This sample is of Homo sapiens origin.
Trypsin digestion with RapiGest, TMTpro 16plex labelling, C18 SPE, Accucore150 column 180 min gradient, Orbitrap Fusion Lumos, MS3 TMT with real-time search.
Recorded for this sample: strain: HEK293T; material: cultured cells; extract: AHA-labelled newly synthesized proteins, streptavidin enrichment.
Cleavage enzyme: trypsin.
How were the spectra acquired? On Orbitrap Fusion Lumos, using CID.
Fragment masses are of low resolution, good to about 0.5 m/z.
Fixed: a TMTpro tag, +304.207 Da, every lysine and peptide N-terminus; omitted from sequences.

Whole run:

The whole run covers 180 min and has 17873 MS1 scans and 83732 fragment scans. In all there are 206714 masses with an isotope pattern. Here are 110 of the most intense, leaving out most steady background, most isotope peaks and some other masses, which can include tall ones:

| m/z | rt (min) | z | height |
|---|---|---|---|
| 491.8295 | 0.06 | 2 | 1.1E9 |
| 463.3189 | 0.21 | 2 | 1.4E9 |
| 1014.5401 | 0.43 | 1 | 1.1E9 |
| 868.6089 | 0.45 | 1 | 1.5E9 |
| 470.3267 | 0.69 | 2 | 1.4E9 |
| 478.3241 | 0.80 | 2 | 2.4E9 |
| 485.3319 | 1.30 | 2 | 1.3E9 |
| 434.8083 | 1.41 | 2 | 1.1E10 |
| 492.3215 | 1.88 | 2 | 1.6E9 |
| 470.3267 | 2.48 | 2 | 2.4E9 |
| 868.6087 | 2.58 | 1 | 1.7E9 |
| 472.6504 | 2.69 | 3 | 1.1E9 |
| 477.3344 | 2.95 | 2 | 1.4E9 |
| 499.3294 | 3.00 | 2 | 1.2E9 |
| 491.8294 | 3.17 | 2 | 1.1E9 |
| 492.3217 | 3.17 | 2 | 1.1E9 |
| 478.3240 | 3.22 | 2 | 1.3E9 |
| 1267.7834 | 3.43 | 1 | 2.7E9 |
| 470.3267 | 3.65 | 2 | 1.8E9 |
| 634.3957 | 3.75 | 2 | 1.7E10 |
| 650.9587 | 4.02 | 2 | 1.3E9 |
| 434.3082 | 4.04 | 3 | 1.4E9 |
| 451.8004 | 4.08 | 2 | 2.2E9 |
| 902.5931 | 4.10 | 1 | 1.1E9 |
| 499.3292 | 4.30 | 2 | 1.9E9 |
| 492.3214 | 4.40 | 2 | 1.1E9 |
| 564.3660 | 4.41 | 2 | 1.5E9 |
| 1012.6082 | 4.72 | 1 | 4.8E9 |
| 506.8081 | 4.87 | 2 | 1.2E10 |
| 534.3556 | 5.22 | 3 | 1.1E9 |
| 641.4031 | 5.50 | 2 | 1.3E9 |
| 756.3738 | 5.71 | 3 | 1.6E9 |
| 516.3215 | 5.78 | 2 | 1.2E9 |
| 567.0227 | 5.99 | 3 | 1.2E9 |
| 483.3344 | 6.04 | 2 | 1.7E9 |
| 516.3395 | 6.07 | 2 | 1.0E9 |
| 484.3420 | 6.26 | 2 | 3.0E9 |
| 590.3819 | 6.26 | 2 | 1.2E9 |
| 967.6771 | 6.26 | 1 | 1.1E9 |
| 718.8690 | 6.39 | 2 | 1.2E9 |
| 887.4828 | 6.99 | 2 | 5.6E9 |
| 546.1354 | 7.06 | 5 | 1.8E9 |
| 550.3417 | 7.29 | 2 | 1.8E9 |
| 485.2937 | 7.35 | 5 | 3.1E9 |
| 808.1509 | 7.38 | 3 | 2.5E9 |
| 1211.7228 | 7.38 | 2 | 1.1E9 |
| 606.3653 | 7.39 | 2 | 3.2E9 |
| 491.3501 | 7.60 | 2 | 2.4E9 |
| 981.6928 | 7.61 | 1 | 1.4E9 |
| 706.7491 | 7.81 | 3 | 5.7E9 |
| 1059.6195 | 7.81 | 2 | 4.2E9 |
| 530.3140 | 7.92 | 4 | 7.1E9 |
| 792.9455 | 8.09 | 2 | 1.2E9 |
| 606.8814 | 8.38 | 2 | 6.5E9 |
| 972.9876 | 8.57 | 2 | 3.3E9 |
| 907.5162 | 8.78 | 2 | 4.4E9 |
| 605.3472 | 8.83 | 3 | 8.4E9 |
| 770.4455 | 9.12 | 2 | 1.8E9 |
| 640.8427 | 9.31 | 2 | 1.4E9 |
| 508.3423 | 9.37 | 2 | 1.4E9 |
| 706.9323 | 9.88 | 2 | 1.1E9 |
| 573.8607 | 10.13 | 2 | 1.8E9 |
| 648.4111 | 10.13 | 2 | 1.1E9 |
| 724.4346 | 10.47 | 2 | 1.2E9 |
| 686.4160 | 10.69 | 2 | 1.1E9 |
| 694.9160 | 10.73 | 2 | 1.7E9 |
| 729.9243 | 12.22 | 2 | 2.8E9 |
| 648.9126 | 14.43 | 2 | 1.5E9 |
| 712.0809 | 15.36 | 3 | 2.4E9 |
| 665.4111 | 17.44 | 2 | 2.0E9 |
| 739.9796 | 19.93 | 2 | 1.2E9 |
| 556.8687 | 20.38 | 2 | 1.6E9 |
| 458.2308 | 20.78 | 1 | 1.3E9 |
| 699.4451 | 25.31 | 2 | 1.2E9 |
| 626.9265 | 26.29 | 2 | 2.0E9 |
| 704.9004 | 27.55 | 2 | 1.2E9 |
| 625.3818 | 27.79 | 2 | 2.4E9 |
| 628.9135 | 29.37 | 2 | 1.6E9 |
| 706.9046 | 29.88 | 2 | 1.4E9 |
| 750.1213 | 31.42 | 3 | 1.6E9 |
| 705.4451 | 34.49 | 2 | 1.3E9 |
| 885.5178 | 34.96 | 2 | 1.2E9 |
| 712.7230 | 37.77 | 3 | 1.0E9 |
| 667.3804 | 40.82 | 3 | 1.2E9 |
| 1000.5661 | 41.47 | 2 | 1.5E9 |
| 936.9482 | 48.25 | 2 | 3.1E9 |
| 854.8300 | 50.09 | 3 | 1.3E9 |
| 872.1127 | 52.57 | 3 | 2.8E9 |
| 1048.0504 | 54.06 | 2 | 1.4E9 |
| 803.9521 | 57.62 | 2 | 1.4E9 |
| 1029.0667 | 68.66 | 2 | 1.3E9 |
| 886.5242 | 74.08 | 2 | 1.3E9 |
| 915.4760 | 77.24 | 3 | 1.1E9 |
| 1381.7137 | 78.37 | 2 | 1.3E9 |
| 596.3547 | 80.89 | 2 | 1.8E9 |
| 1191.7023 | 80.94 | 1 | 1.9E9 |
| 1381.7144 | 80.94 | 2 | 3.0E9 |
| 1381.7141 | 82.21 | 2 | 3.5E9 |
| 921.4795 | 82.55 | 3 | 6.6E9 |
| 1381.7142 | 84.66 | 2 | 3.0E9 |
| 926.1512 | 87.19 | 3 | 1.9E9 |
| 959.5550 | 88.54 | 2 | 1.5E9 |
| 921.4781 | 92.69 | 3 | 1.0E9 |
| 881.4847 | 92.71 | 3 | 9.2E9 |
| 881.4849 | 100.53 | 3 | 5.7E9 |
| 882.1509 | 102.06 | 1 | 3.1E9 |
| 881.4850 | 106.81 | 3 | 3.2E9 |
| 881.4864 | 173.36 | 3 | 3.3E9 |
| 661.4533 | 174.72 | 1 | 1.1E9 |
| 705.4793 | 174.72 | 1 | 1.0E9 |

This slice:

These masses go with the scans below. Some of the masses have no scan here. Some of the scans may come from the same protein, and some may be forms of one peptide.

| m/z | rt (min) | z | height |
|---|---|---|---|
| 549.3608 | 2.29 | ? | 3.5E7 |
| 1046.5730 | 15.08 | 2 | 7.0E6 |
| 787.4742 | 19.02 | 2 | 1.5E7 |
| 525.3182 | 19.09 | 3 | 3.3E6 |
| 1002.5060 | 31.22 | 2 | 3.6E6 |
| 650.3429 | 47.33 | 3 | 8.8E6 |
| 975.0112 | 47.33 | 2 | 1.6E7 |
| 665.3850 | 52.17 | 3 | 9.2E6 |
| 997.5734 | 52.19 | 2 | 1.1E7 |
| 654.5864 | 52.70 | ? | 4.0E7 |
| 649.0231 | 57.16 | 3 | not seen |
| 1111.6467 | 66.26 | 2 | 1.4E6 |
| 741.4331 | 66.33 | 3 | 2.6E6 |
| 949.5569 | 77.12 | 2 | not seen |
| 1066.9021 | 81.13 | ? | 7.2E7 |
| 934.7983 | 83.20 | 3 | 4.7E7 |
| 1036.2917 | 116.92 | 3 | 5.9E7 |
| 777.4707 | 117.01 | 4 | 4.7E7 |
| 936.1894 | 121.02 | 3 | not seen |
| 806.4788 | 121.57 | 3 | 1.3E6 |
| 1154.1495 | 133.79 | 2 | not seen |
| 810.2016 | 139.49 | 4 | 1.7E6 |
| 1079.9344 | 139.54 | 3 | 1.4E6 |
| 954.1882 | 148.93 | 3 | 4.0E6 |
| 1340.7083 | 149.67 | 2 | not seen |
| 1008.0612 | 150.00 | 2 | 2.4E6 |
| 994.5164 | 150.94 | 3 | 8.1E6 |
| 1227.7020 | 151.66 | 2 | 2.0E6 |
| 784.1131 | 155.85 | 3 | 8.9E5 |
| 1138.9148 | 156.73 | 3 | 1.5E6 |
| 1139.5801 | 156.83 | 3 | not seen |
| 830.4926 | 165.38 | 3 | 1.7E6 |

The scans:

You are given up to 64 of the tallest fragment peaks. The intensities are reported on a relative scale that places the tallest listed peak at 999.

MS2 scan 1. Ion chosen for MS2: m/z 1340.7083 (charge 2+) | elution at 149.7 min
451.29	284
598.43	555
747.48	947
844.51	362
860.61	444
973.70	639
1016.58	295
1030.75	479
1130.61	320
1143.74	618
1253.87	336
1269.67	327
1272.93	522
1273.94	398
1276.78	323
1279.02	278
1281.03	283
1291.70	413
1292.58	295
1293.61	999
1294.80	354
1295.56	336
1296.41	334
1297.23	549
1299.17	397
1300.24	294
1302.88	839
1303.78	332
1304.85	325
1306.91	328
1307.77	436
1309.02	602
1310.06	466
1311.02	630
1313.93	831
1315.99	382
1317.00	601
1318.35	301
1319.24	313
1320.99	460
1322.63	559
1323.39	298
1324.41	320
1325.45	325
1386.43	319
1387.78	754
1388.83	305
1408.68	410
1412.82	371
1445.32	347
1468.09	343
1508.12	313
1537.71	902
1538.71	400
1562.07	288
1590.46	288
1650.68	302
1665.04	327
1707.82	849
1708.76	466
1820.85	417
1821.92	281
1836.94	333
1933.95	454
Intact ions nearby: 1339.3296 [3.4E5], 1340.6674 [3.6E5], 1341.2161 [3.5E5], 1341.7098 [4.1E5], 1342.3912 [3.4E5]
Peptide: LLTDILGIEDYNGDMDFK 99%
Fragment assignments:
- 451.29: y1
- 598.43: y2
- 844.51: y4
- 1016.58: y6
- 1130.61: y7
- 1293.61: y8
- 1408.68: y9
- 1537.71: y10
- 1650.68: y11
- 1707.82: y12
- 1820.85: y13
- 1933.95: y14
- 747.48: b4
- 860.61: b5
- 973.70: b6
- 1030.75: b7
- 1143.74: b8
- 1272.93: b9
- 1387.78: b10
- 1665.04: b12
- 1836.94: b14
- 1273.94: b9 iso1
- 1294.80: y8 iso1
- 1388.83: b10 iso1
- 1538.71: y10 iso1
- 1708.76: y12 iso1
- 1821.92: y13 iso1

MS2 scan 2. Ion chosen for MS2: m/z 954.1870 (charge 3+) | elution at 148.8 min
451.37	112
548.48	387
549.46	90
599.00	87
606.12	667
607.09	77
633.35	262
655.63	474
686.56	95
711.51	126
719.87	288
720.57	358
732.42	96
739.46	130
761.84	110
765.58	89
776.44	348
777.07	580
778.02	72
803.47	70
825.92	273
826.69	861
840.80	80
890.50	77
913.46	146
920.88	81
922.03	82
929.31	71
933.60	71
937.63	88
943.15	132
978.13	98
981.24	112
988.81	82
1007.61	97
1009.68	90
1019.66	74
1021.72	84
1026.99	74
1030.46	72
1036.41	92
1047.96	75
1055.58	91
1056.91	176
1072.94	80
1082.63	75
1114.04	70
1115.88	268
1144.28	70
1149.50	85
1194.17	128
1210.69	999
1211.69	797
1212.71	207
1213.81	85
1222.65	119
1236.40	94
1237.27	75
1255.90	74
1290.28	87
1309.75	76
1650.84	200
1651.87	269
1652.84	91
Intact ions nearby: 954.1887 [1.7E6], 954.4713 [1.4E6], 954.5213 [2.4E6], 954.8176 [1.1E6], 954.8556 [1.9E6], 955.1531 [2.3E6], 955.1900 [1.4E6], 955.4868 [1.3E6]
Peptide: ELFQEMNIELVPPYMIASK 99%
Fragment assignments:
- 451.37: y1
- 1210.69: y8
- 606.12: y8^2
- 655.63: y9^2
- 890.50: y13^2
- 1082.63: b6
- 599.00: b7^2
- 719.87: b9^2
- 1650.84: b11
- 825.92: b11^2
- 933.60: b5-H2O
- 776.44: y11^2 or b10^2
- 1211.69: y8 iso1

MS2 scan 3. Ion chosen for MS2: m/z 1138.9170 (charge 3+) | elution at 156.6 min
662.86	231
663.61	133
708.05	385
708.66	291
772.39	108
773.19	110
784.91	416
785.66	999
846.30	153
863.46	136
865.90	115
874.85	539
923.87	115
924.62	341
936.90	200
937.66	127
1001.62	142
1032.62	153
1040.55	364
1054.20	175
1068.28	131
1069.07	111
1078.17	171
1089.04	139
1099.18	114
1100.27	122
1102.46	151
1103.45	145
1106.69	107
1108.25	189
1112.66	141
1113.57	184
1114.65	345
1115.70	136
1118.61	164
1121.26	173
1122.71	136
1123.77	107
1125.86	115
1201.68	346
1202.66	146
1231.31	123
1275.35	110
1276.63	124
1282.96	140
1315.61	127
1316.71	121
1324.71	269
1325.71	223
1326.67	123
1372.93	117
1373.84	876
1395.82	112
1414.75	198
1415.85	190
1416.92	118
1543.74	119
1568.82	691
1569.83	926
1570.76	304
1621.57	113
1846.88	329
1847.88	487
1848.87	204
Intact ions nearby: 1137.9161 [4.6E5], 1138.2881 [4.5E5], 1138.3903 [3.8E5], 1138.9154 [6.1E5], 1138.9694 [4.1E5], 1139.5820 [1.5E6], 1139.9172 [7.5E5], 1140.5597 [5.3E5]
Peptide: QSAFSNYVNVEFGVPFPNPANDLSDLLR 90%
Fragment assignments:
- 1113.57: y10
- 1324.71: y12
- 662.86: y12^2
- 1568.82: y14
- 784.91: y14^2
- 936.90: y17^2
- 1102.46: b7
- 1201.68: b8
- 1315.61: b9
- 1414.75: b10
- 708.05: b10^2
- 1543.74: b11
- 1846.88: b14
- 923.87: b14^2
- 1202.66: b8 iso1
- 1316.71: b9 iso1
- 1325.71: y12 iso1
- 1415.85: b10 iso1

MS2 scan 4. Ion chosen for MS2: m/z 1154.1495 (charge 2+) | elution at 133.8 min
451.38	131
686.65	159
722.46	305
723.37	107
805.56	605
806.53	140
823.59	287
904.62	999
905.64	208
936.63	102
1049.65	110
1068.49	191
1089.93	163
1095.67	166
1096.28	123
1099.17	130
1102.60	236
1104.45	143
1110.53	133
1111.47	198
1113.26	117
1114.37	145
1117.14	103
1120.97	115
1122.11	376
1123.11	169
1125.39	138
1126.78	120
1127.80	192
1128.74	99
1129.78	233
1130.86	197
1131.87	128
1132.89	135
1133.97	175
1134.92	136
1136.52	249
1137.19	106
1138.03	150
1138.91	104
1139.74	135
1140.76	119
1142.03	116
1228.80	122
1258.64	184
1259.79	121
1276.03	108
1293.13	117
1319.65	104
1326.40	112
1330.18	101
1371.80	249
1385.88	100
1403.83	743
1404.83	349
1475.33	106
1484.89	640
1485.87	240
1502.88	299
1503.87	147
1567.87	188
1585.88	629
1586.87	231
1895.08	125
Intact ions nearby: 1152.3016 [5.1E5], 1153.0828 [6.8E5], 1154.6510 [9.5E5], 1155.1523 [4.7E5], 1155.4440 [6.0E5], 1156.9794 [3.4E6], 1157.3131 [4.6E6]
Peptide: SLNADVPEQLITPLVSLGH 90%
Fragment assignments:
- 722.46: y7
- 823.59: y8
- 936.63: y9
- 1049.65: y10
- 1403.83: y13
- 1502.88: y14
- 805.56: b5
- 904.62: b6
- 1258.64: b9
- 1371.80: b10
- 1484.89: b11
- 1585.88: b12
- 1895.08: b15
- 1385.88: y13-H2O
- 1567.87: b12-H2O
- 1102.60: a8
- 723.37: y7 iso1
- 806.53: b5 iso1
- 905.64: b6 iso1
- 1259.79: b9 iso1
- 1404.83: y13 iso1
- 1485.87: b11 iso1
- 1503.87: y14 iso1
- 1586.87: b12 iso1

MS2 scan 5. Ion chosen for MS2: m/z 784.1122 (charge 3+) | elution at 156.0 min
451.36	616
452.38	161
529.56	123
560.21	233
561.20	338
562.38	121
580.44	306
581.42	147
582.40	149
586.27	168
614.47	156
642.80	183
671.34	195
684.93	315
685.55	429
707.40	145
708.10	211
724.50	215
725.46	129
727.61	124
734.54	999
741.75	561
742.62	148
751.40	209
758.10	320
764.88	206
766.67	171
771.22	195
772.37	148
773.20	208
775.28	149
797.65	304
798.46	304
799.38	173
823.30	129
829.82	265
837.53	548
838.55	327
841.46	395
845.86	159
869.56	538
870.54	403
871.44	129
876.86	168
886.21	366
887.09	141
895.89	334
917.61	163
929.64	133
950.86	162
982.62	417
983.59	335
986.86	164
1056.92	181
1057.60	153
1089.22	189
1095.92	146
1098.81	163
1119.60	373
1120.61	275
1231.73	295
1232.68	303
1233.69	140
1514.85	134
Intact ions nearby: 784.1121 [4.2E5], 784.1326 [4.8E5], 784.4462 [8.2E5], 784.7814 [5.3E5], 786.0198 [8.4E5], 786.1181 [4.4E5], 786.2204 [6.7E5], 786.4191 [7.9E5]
Peptide: QQYLPLALHLASEFFLR 99%
Fragment assignments:
- 582.40: y4
- 798.46: y6
- 869.56: y7
- 982.62: y8
- 1119.60: y9
- 1232.68: y10
- 895.89: y15^2
- 724.50: b3
- 837.53: b4
- 1231.73: b8
- 684.93: b9^2
- 741.75: b10^2
- 707.40: b3-NH3
- 917.61: b5-NH3
- 725.46: b3 iso1
- 799.38: y6 iso1
- 838.55: b4 iso1
- 1120.61: y9 iso1
- 1233.69: y10 iso1

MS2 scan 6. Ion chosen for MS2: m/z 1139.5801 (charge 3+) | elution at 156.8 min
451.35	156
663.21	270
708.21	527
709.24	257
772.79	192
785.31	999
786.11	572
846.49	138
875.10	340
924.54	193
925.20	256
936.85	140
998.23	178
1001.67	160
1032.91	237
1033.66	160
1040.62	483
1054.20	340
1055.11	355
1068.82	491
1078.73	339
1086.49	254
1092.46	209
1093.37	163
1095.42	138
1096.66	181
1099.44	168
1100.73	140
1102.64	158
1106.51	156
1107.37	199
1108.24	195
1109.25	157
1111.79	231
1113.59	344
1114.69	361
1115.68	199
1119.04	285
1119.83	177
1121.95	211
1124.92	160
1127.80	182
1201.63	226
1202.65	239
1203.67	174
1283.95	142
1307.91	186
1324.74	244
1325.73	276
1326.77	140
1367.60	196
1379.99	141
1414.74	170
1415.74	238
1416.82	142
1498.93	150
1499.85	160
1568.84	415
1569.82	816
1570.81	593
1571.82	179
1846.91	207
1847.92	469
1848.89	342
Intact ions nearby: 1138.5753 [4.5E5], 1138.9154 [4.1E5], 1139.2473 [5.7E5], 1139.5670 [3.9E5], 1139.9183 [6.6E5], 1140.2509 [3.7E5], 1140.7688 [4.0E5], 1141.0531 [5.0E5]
Peptide: QSAFSNYVN[Deamidated]VEFGVPFPNPANDLSDLLR isolated at M+1 45% / QSAFSN[Deamidated]YVNVEFGVPFPNPANDLSDLLR isolated at M+1 30% / Q[Deamidated]SAFSNYVNVEFGVPFPNPANDLSDLLR isolated at M+1 10%
Fragment assignments for the first candidate:
- 1113.59: y10
- 1324.74: y12
- 1568.84: y14
- 785.31: y14^2
- 936.85: y17^2
- 1102.64: b7
- 1201.63: b8
- 1415.74: b10
- 846.49: b12^2
- 875.10: b13^2
- 1847.92: b14
- 924.54: b14^2
- 1096.66: y10-NH3
- 1416.82: b10 iso1
- 1848.89: b14 iso1

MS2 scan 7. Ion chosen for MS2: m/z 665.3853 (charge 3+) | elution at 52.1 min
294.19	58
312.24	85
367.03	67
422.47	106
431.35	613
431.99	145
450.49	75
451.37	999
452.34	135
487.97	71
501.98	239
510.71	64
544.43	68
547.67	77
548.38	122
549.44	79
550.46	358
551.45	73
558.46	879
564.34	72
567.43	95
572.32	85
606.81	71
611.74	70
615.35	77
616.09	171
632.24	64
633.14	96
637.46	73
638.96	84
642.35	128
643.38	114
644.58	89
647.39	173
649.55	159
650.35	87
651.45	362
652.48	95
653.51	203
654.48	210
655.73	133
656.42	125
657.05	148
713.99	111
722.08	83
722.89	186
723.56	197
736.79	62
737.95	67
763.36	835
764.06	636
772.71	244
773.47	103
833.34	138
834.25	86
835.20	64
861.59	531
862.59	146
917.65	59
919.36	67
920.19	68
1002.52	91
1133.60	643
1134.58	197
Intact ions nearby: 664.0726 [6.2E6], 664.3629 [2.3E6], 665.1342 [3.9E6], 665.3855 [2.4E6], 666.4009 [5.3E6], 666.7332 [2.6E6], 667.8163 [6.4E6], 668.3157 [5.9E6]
Peptide: STYNYSLPITVK 99%
Fragment assignments:
- 451.37: y1
- 550.46: y2
- 651.45: y3
- 861.59: y5
- 431.35: y5^2
- 487.97: y6^2
- 656.42: b3
- 510.71: b6^2
- 1133.60: b7
- 567.43: b7^2
- 616.09: b8^2
- 722.89: b10^2
- 772.71: b11^2
- 1002.52: b6-H2O
- 501.98: b6-H2O^2
- 558.46: b7-H2O^2
- 606.81: b8-H2O^2
- 713.99: b10-H2O^2
- 763.36: b11-H2O^2
- 452.34: y1 iso1
- 551.45: y2 iso1
- 652.48: y3 iso1
- 862.59: y5 iso1
- 1134.58: b7 iso1

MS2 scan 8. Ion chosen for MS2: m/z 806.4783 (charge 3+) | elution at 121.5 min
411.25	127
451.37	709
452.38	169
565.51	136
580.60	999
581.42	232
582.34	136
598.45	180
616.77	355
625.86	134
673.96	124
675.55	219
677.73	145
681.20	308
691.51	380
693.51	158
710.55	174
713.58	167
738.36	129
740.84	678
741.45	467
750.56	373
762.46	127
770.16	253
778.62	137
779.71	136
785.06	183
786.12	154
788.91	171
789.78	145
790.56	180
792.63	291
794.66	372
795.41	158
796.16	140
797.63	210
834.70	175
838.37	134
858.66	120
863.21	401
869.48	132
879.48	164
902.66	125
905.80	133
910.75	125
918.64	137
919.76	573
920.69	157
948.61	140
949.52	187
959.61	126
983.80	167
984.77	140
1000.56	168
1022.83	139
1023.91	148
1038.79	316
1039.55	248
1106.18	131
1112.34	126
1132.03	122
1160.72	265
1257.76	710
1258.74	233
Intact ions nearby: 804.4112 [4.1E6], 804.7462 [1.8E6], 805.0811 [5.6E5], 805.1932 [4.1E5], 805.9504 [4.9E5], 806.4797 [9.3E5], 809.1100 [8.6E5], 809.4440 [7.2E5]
Peptide: VVILDDLGQPALEGIEK 99%
Fragment assignments:
- 451.37: y1
- 693.51: y3
- 750.56: y4
- 879.48: y5
- 1160.72: y8
- 959.61: b6
- 565.51: b8^2
- 1257.76: b9
- 713.58: b11^2
- 770.16: b12^2
- 834.70: b13^2
- 863.21: b14^2
- 919.76: b15^2
- 598.45: b3-H2O
- 910.75: b15-H2O^2
- 580.60: y2 or y8^2
- 452.38: y1 iso1
- 1258.74: b9 iso1

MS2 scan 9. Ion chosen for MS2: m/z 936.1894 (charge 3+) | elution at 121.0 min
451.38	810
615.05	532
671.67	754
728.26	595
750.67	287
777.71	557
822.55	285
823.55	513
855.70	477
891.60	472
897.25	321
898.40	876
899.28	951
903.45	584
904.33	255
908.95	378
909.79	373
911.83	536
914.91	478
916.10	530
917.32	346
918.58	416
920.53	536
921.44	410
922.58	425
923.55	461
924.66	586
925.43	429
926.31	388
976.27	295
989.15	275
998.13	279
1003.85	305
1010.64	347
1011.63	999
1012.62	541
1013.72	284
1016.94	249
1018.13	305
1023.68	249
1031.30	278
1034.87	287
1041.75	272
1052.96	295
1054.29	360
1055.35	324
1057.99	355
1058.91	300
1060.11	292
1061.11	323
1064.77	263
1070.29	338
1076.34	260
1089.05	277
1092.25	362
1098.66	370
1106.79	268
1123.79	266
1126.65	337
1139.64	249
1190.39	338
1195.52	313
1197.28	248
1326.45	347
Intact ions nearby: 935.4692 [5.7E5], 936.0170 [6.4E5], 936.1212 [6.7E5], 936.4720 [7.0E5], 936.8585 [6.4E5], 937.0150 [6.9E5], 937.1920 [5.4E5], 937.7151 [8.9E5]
Peptide: LAVDDPEAILLVNQPGSDGFK 90%
Fragment assignments:
- 451.38: y1
- 1011.63: y7
- 1139.64: y8
- 1052.96: y17^2
- 1195.52: y20^2
- 671.67: b10^2
- 728.26: b11^2
- 777.71: b12^2
- 1012.62: y7 iso1

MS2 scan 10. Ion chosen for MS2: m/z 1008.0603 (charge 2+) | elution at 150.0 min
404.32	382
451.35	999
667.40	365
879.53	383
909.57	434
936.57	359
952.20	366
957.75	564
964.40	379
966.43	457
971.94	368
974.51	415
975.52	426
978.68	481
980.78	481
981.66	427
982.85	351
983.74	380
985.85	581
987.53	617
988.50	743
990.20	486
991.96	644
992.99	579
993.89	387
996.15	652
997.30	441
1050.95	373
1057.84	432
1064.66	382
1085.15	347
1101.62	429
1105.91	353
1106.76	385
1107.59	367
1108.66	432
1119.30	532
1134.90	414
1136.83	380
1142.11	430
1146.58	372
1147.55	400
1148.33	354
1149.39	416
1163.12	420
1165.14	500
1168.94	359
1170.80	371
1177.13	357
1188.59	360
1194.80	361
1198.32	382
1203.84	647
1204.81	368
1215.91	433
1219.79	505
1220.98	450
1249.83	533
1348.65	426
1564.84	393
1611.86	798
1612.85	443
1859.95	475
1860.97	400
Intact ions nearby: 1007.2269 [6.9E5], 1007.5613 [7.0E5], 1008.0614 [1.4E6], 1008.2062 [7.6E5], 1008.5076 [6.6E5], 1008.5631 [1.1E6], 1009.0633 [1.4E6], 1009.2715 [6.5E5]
Peptide: VSQFLQVLETDLYR 99%
Fragment assignments:
- 451.35: y3
- 667.40: y5
- 909.57: y7
- 1136.83: y9
- 1249.83: y10
- 1611.86: y13
- 404.32: b1
- 879.53: b5
- 1106.76: b7
- 1219.79: b8
- 1564.84: b11
- 1220.98: b8 iso1
- 1612.85: y13 iso1

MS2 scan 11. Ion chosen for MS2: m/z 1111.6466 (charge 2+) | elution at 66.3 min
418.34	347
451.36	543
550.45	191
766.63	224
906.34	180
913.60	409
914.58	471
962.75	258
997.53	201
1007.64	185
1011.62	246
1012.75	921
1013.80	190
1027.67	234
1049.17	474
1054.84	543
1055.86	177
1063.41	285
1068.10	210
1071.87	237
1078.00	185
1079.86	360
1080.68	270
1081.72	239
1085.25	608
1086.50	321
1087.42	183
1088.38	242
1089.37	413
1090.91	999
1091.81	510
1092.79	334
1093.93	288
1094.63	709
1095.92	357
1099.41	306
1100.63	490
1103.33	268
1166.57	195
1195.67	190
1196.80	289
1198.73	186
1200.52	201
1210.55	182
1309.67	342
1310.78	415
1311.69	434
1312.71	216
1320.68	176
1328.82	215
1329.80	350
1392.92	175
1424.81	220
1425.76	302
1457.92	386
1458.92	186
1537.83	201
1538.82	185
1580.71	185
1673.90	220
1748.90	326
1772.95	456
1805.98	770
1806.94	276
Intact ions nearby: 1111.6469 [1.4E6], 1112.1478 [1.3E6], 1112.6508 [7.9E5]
Peptide: IGPILDNSTLQSEVK 99%
Fragment assignments:
- 451.36: y1
- 550.45: y2
- 766.63: y4
- 1007.64: y6
- 1195.67: y8
- 1309.67: y9
- 1424.81: y10
- 1537.83: y11
- 418.34: b1
- 913.60: b6
- 1027.67: b7
- 1328.82: b10
- 1198.73: b9-NH3
- 1310.78: b10-H2O
- 1538.82: y11 iso1

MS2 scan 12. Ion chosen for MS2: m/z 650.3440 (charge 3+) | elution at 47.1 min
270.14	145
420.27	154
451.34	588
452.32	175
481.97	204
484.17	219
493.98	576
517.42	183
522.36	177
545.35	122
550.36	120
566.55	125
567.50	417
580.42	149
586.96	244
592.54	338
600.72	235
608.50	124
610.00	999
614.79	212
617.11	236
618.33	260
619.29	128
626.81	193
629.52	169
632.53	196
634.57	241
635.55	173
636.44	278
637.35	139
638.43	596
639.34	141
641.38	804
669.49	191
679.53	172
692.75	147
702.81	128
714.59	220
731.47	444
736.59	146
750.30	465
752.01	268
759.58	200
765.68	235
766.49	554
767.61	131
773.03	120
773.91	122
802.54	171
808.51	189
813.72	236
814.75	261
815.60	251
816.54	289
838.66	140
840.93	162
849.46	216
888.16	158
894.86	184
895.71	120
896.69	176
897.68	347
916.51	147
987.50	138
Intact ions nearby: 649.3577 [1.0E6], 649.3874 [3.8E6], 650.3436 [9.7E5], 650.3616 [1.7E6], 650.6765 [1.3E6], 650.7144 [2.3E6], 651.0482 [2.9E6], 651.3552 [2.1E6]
Peptide: WFQPVANAADAEAVR 99%
Fragment assignments:
- 545.35: y5
- 731.47: y7
- 802.54: y8
- 916.51: y9
- 987.50: y10
- 592.54: y12^2
- 638.43: b2
- 766.49: b3
- 610.00: b8^2
- 838.66: b13^2
- 888.16: b14^2
- 639.34: b2 iso1
- 767.61: b3 iso1

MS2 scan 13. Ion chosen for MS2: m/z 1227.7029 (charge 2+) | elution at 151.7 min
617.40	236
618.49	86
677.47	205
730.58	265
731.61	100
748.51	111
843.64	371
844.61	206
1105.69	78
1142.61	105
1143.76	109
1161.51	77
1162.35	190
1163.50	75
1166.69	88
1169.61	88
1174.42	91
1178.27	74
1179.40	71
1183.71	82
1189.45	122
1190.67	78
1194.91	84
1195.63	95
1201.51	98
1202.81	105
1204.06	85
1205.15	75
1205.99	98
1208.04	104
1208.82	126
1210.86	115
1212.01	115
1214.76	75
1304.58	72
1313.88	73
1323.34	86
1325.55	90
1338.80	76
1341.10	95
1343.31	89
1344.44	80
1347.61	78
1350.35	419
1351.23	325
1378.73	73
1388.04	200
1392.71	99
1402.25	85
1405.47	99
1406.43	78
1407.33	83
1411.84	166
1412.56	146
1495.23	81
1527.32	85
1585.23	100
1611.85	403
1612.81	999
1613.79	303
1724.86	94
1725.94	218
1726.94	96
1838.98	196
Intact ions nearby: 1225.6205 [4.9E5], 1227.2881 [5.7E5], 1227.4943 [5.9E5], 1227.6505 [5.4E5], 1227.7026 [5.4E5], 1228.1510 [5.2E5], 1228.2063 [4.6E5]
Peptide: IAQLLPQEDLEALVMPTLR 40%
Fragment assignments:
- 1142.61: y10
- 1611.85: y14
- 1724.86: y15
- 730.58: b4
- 843.64: b5
- 617.40: y5 or b3
- 731.61: b4 iso1
- 844.61: b5 iso1

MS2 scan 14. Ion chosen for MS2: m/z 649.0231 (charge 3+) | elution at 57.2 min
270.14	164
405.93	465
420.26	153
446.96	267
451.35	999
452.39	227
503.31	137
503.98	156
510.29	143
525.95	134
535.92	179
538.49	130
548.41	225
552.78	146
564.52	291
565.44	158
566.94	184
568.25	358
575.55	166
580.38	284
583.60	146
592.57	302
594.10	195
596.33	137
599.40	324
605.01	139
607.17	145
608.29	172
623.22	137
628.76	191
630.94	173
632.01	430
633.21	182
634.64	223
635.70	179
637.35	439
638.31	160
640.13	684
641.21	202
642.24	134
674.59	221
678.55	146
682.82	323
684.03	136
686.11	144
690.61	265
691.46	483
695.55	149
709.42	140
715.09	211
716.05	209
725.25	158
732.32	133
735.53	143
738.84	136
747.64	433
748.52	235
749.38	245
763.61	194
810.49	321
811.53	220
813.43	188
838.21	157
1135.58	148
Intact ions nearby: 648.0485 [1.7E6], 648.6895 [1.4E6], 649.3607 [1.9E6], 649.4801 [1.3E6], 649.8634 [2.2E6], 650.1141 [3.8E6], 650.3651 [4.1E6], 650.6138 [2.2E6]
Peptide: FLLGPMEGSEEK 80% / FIVDYFFEEK 15%
Fragment assignments for the first candidate:
- 451.35: y1
- 580.38: y2
- 709.42: y3
- 634.64: y9^2
- 747.64: y11^2
- 678.55: b3
- 735.53: b4
- 575.55: b8^2
- 674.59: b10-H2O^2

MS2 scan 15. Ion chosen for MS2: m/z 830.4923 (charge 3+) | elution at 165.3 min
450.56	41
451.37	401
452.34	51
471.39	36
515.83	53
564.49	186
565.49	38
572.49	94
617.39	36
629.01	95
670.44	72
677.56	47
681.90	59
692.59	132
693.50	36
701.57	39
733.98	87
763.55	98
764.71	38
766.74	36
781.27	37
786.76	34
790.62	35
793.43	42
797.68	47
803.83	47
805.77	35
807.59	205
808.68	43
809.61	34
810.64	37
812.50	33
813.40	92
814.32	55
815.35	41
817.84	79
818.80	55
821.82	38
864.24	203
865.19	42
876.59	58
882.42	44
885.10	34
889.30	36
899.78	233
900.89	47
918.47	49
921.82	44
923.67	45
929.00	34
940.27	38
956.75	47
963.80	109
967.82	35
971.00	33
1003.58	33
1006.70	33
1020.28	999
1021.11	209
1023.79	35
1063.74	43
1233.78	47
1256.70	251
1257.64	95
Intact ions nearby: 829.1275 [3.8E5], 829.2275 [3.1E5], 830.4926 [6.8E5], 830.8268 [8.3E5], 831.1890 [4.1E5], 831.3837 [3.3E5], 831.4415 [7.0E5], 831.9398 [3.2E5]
Peptide: no peptide assigned

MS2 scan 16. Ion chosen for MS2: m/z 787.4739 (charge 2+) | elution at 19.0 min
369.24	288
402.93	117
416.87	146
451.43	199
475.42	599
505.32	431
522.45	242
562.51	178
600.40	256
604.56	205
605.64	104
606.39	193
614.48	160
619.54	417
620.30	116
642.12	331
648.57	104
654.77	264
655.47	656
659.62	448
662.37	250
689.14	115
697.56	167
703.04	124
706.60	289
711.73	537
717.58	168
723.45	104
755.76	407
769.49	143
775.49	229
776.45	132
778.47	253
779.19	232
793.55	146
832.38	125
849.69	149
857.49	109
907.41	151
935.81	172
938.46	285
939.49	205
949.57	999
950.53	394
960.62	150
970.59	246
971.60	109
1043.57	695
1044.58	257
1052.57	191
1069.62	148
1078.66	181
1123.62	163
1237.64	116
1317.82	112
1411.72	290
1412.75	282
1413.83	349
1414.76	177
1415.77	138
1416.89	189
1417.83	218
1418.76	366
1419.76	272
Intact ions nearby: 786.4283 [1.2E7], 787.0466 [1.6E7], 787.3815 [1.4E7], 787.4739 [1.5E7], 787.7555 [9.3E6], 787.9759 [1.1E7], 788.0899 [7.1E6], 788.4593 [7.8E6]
Peptide: SIVLNEYK 90%
Fragment assignments:
- 451.43: y1
- 614.48: y2
- 857.49: y4
- 970.59: y5
- 1069.62: y6
- 505.32: b2
- 604.56: b3
- 717.58: b4
- 960.62: b6
- 1123.62: b7
- 1052.57: y6-NH3
- 778.47: precursor-H2O^2
- 605.64: b3 iso1
- 971.60: y5 iso1

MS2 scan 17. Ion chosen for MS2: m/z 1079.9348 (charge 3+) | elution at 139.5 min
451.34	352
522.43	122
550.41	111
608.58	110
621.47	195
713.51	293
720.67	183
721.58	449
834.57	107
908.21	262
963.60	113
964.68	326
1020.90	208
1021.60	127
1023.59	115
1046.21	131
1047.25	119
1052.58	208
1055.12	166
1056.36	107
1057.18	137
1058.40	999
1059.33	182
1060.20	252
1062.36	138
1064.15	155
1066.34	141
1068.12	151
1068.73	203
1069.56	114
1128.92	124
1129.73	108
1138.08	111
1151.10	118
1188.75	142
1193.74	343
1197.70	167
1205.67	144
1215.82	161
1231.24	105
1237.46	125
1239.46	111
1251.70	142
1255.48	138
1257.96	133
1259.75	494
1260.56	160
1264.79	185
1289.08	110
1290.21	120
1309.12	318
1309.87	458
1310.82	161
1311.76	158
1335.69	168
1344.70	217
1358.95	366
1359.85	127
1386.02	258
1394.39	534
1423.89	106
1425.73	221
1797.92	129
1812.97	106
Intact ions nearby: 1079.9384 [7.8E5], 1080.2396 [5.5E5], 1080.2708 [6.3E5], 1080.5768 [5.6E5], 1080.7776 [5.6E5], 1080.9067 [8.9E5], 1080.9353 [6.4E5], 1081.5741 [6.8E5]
Peptide: EKFPEADPYEIIESFNVVAK 99%
Fragment assignments:
- 451.34: y1
- 522.43: y2
- 621.47: y3
- 720.67: y4
- 834.57: y5
- 1068.73: y7
- 1197.70: y8
- 1423.89: y10
- 1812.97: y13
- 1425.73: b7
- 713.51: b7^2
- 908.21: b10^2
- 1259.75: b16^2
- 1309.12: b17^2
- 1358.95: b18^2
- 1394.39: b19^2
- 963.60: y6-H2O
- 1797.92: b10-NH3
- 1193.74: b15-H2O^2
- 964.68: y14^2 or b11^2
- 1310.82: y9 or b6
- 1069.56: y7 iso1

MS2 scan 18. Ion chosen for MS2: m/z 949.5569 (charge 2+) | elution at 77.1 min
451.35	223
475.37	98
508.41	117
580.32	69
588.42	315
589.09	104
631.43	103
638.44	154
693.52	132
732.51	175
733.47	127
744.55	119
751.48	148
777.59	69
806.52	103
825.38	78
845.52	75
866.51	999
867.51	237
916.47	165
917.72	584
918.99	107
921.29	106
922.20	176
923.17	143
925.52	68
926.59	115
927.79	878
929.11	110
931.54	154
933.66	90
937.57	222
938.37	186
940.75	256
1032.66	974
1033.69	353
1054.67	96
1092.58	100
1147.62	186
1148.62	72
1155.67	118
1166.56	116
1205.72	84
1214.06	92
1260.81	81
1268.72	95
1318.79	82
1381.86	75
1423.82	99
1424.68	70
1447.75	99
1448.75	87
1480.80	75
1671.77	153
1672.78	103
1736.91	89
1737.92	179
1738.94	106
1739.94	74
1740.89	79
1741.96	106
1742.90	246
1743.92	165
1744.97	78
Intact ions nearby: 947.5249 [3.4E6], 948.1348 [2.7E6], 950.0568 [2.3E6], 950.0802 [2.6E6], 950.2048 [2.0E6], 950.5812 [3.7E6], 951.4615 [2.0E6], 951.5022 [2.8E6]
Peptide: GIYIDPEILEK 99%
Fragment assignments:
- 451.35: y1
- 580.32: y2
- 693.52: y3
- 806.52: y4
- 1032.66: y6
- 1147.62: y7
- 1260.81: y8
- 1423.82: y9
- 475.37: b2
- 638.44: b3
- 751.48: b4
- 866.51: b5
- 1092.58: b7
- 1205.72: b8
- 1318.79: b9
- 1447.75: b10
- 940.75: precursor-H2O^2
- 867.51: b5 iso1
- 1033.69: y6 iso1
- 1148.62: y7 iso1
- 1424.68: y9 iso1
- 1448.75: b10 iso1

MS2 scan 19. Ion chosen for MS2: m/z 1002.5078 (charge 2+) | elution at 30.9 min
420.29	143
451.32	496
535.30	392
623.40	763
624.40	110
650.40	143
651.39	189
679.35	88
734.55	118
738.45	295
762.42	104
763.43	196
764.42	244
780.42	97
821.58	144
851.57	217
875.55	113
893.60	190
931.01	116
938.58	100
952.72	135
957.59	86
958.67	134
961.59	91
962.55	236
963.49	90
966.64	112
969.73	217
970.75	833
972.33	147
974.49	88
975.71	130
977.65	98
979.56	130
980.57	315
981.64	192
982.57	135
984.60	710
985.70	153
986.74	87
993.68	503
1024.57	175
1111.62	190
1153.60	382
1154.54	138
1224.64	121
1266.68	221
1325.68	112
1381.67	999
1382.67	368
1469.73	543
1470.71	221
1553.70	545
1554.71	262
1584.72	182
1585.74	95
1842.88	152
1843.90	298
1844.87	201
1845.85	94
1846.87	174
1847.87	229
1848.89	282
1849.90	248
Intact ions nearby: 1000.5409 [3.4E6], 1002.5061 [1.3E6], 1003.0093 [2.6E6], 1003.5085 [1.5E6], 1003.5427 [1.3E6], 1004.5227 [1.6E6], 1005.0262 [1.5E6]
Peptide: DDGSTLMEIDGDK 99%
Fragment assignments:
- 451.32: y1
- 623.40: y3
- 738.45: y4
- 851.57: y5
- 980.57: y6
- 1111.62: y7
- 1224.64: y8
- 1325.68: y9
- 1469.73: y11
- 1584.72: y12
- 420.29: b1
- 535.30: b2
- 679.35: b4
- 780.42: b5
- 893.60: b6
- 1024.57: b7
- 1153.60: b8
- 1266.68: b9
- 1381.67: b10
- 1553.70: b12
- 962.55: y6-H2O
- 762.42: b5-H2O
- 875.55: b6-H2O
- 651.39: a4
- 993.68: precursor-H2O^2
- 624.40: y3 iso1
- 981.64: y6 iso1
- 1154.54: b8 iso1
- 1382.67: b10 iso1
- 1470.71: y11 iso1
- 1554.71: b12 iso1
- 1585.74: y12 iso1

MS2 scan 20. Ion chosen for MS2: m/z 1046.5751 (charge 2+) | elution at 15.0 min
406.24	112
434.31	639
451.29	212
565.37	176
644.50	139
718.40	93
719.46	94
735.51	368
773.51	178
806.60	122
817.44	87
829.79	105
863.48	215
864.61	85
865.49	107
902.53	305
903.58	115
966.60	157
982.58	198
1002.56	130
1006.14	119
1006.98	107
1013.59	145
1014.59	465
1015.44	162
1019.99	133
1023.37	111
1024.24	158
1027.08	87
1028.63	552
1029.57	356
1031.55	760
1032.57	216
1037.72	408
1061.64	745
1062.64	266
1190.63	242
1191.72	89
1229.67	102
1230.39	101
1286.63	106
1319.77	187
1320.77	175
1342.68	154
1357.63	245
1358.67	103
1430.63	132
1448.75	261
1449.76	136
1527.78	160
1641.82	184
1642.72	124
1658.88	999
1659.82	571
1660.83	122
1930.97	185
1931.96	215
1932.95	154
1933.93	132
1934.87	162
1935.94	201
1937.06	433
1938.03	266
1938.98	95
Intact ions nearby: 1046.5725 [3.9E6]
Peptide: EPIEEEPTGAGLNK 99%
Fragment assignments:
- 451.29: y1
- 565.37: y2
- 735.51: y4
- 806.60: y5
- 863.48: y6
- 1061.64: y8
- 1190.63: y9
- 1319.77: y10
- 1448.75: y11
- 1658.88: y13
- 434.31: b1
- 644.50: b3
- 773.51: b4
- 902.53: b5
- 1031.55: b6
- 1229.67: b8
- 1286.63: b9
- 1357.63: b10
- 1527.78: b12
- 1641.82: b13
- 718.40: y4-NH3
- 1013.59: b6-H2O
- 406.24: a1
- 1037.72: precursor-H2O^2
- 864.61: y6 iso1
- 903.58: b5 iso1
- 1032.57: b6 iso1
- 1062.64: y8 iso1
- 1191.72: y9 iso1
- 1320.77: y10 iso1
- 1358.67: b10 iso1
- 1449.76: y11 iso1
- 1642.72: b13 iso1
- 1659.82: y13 iso1

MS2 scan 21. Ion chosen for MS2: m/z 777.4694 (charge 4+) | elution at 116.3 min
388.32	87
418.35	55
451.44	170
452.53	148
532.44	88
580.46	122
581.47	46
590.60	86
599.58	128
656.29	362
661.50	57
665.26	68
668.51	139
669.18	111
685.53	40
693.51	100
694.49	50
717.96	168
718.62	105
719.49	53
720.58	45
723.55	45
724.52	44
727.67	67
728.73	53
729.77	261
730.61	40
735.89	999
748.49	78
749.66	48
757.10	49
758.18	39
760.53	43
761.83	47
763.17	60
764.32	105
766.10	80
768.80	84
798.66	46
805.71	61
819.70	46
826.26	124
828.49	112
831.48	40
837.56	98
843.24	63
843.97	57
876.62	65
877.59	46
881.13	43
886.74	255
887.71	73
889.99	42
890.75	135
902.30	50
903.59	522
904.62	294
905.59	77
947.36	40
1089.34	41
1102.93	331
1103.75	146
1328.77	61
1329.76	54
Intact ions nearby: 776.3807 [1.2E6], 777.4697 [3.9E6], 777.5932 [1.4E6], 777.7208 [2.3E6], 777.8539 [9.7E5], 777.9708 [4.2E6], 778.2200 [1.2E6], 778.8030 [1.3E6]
Peptide: IGPILDNSTLQSEVKPILEK 99%
Fragment assignments:
- 451.44: y1
- 580.46: y2
- 693.51: y3
- 903.59: y5
- 717.96: y7^2
- 826.26: y9^2
- 418.35: b1
- 685.53: b4
- 798.66: b5
- 886.74: b14^2
- 1102.93: b15^2
- 656.29: b10-H2O^2
- 668.51: y6^2 or b4-NH3
- 581.47: y2 iso1
- 694.49: y3 iso1
- 904.62: y5 iso1

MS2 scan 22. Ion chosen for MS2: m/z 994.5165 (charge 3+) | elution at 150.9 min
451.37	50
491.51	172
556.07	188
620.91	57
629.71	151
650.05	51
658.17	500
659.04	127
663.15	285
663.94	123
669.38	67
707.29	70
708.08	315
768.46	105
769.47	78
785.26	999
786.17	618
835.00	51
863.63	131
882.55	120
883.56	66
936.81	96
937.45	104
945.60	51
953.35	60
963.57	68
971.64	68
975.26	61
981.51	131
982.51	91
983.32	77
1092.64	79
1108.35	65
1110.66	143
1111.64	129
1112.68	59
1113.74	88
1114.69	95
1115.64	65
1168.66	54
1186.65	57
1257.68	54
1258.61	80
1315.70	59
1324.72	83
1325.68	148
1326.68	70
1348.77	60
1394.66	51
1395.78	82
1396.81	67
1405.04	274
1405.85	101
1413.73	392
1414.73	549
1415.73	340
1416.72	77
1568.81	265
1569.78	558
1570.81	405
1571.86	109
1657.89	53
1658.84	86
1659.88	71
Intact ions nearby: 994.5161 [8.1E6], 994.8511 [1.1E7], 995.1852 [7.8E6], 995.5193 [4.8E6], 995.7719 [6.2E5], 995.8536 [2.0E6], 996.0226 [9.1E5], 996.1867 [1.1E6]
Against scan 3, the neutral mass is about 433.20 Da lighter. Recurring here: that scan's y10, y12, y12^2, y14, y14^2 and y17^2. Shifted by that mass, divided by the ion's charge: scan 3's b7 to 669.38 (b3 here), b8 to 768.46 (b4 here), b9 to 882.55 (b5 here), b10 to 981.51 (b6 here), b10^2 to 491.51 (b6^2 here).
Peptide: SNYVNVEFGVPFPNPANDLSDLLR 90%
Fragment assignments:
- 945.60: y8
- 1113.74: y10
- 1324.72: y12
- 663.15: y12^2
- 1568.81: y14
- 785.26: y14^2
- 936.81: y17^2
- 669.38: b3
- 768.46: b4
- 882.55: b5
- 981.51: b6
- 491.51: b6^2
- 1110.66: b7
- 556.07: b7^2
- 1257.68: b8
- 1413.73: b10
- 1657.89: b12
- 963.57: b6-H2O
- 1092.64: b7-H2O
- 1395.78: b10-H2O
- 883.56: b5 iso1
- 982.51: b6 iso1

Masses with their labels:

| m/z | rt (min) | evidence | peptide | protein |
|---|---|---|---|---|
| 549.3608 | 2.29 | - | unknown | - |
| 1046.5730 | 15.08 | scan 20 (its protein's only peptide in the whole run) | EPIEEEPTGAGLNK | SDE2 (rests on one peptide) |
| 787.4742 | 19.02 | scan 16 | SIVLNEYK | PNPT1 |
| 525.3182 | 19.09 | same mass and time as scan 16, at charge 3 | SIVLNEYK | PNPT1 |
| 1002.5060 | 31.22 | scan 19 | DDGSTLMEIDGDK | ACTL6A |
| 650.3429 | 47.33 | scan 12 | WFQPVANAADAEAVR | IRS4 |
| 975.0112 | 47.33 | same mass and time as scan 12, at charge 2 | WFQPVANAADAEAVR | IRS4 |
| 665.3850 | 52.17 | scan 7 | STYNYSLPITVK | GTF3C5 |
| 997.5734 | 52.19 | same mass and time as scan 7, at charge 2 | STYNYSLPITVK | GTF3C5 |
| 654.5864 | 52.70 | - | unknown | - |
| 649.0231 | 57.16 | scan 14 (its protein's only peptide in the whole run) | FLLGPMEGSEEK (uncertain) | TRUB2, if the peptide is right (rests on one peptide) |
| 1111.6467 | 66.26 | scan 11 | IGPILDNSTLQSEVK | PPP2R1A |
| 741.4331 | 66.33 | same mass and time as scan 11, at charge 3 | IGPILDNSTLQSEVK | PPP2R1A |
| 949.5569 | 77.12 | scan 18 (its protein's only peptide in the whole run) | GIYIDPEILEK | CENPI (rests on one peptide) |
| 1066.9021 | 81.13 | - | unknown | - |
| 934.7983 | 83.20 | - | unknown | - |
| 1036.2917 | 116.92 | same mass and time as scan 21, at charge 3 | IGPILDNSTLQSEVKPILEK | PPP2R1A |
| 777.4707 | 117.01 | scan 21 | IGPILDNSTLQSEVKPILEK | PPP2R1A |
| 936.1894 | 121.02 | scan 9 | LAVDDPEAILLVNQPGSDGFK | FREM2 |
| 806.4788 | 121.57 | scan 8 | VVILDDLGQPALEGIEK | FREM2 |
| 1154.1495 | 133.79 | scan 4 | SLNADVPEQLITPLVSLGH | PDS5A |
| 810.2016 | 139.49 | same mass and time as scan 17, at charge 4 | EKFPEADPYEIIESFNVVAK | PNPT1 |
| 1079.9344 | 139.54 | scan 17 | EKFPEADPYEIIESFNVVAK | PNPT1 |
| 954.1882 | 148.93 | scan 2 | ELFQEMNIELVPPYMIASK | ACTL6A |
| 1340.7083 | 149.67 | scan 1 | LLTDILGIEDYNGDMDFK | PNPT1 |
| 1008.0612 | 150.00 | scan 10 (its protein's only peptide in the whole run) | VSQFLQVLETDLYR | COG8 (rests on one peptide) |
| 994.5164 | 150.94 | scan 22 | SNYVNVEFGVPFPNPANDLSDLLR | IRS4 |
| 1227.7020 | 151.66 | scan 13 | IAQLLPQEDLEALVMPTLR (only a guess) | PPP2R1A, if the peptide is right |
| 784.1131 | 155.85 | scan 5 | QQYLPLALHLASEFFLR | PDS5A |
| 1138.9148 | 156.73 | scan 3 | QSAFSNYVNVEFGVPFPNPANDLSDLLR | IRS4 |
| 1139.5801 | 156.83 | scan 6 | QSAFSNYVN[Deamidated]VEFGVPFPNPANDLSDLLR isolated at M+1 (uncertain) | IRS4 |
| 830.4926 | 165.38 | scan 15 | unknown | - |

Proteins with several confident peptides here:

- Scans 1, 16 and 17: 3 peptides of Polyribonucleotide nucleotidyltransferase 1, mitochondrial (PNPT1, Q8TCS8). These scans cover residues 326-345, 350-357 and 529-546 of its 783 residues.
- Scans 2 and 19: 2 peptides of Actin-like protein 6A (ACTL6A, O96019). These scans cover residues 48-60 and 208-226 of its 429 residues.
- Scans 3, 6, 12 and 22: 3 peptides of Insulin receptor substrate 4 (IRS4, O14654). These scans cover residues 953-980 and 1162-1176 of its 1257 residues.
- Scans 4 and 5: 2 peptides of Sister chromatid cohesion protein PDS5 homolog A (PDS5A, Q29RF7). These scans cover residues 64-80 and 764-782 of its 1337 residues.
- Scans 8 and 9: 2 peptides of FRAS1-related extracellular matrix protein 2 (FREM2, Q5SZK8). These scans cover residues 2081-2097 and 2974-2994 of its 3169 residues.
- Scans 11 and 21: 2 peptides of Serine/threonine-protein phosphatase 2A 65 kDa regulatory subunit A alpha isoform (PPP2R1A, P30153). These scans cover residues 547-566 of its 589 residues. Scan 13 may belong here too.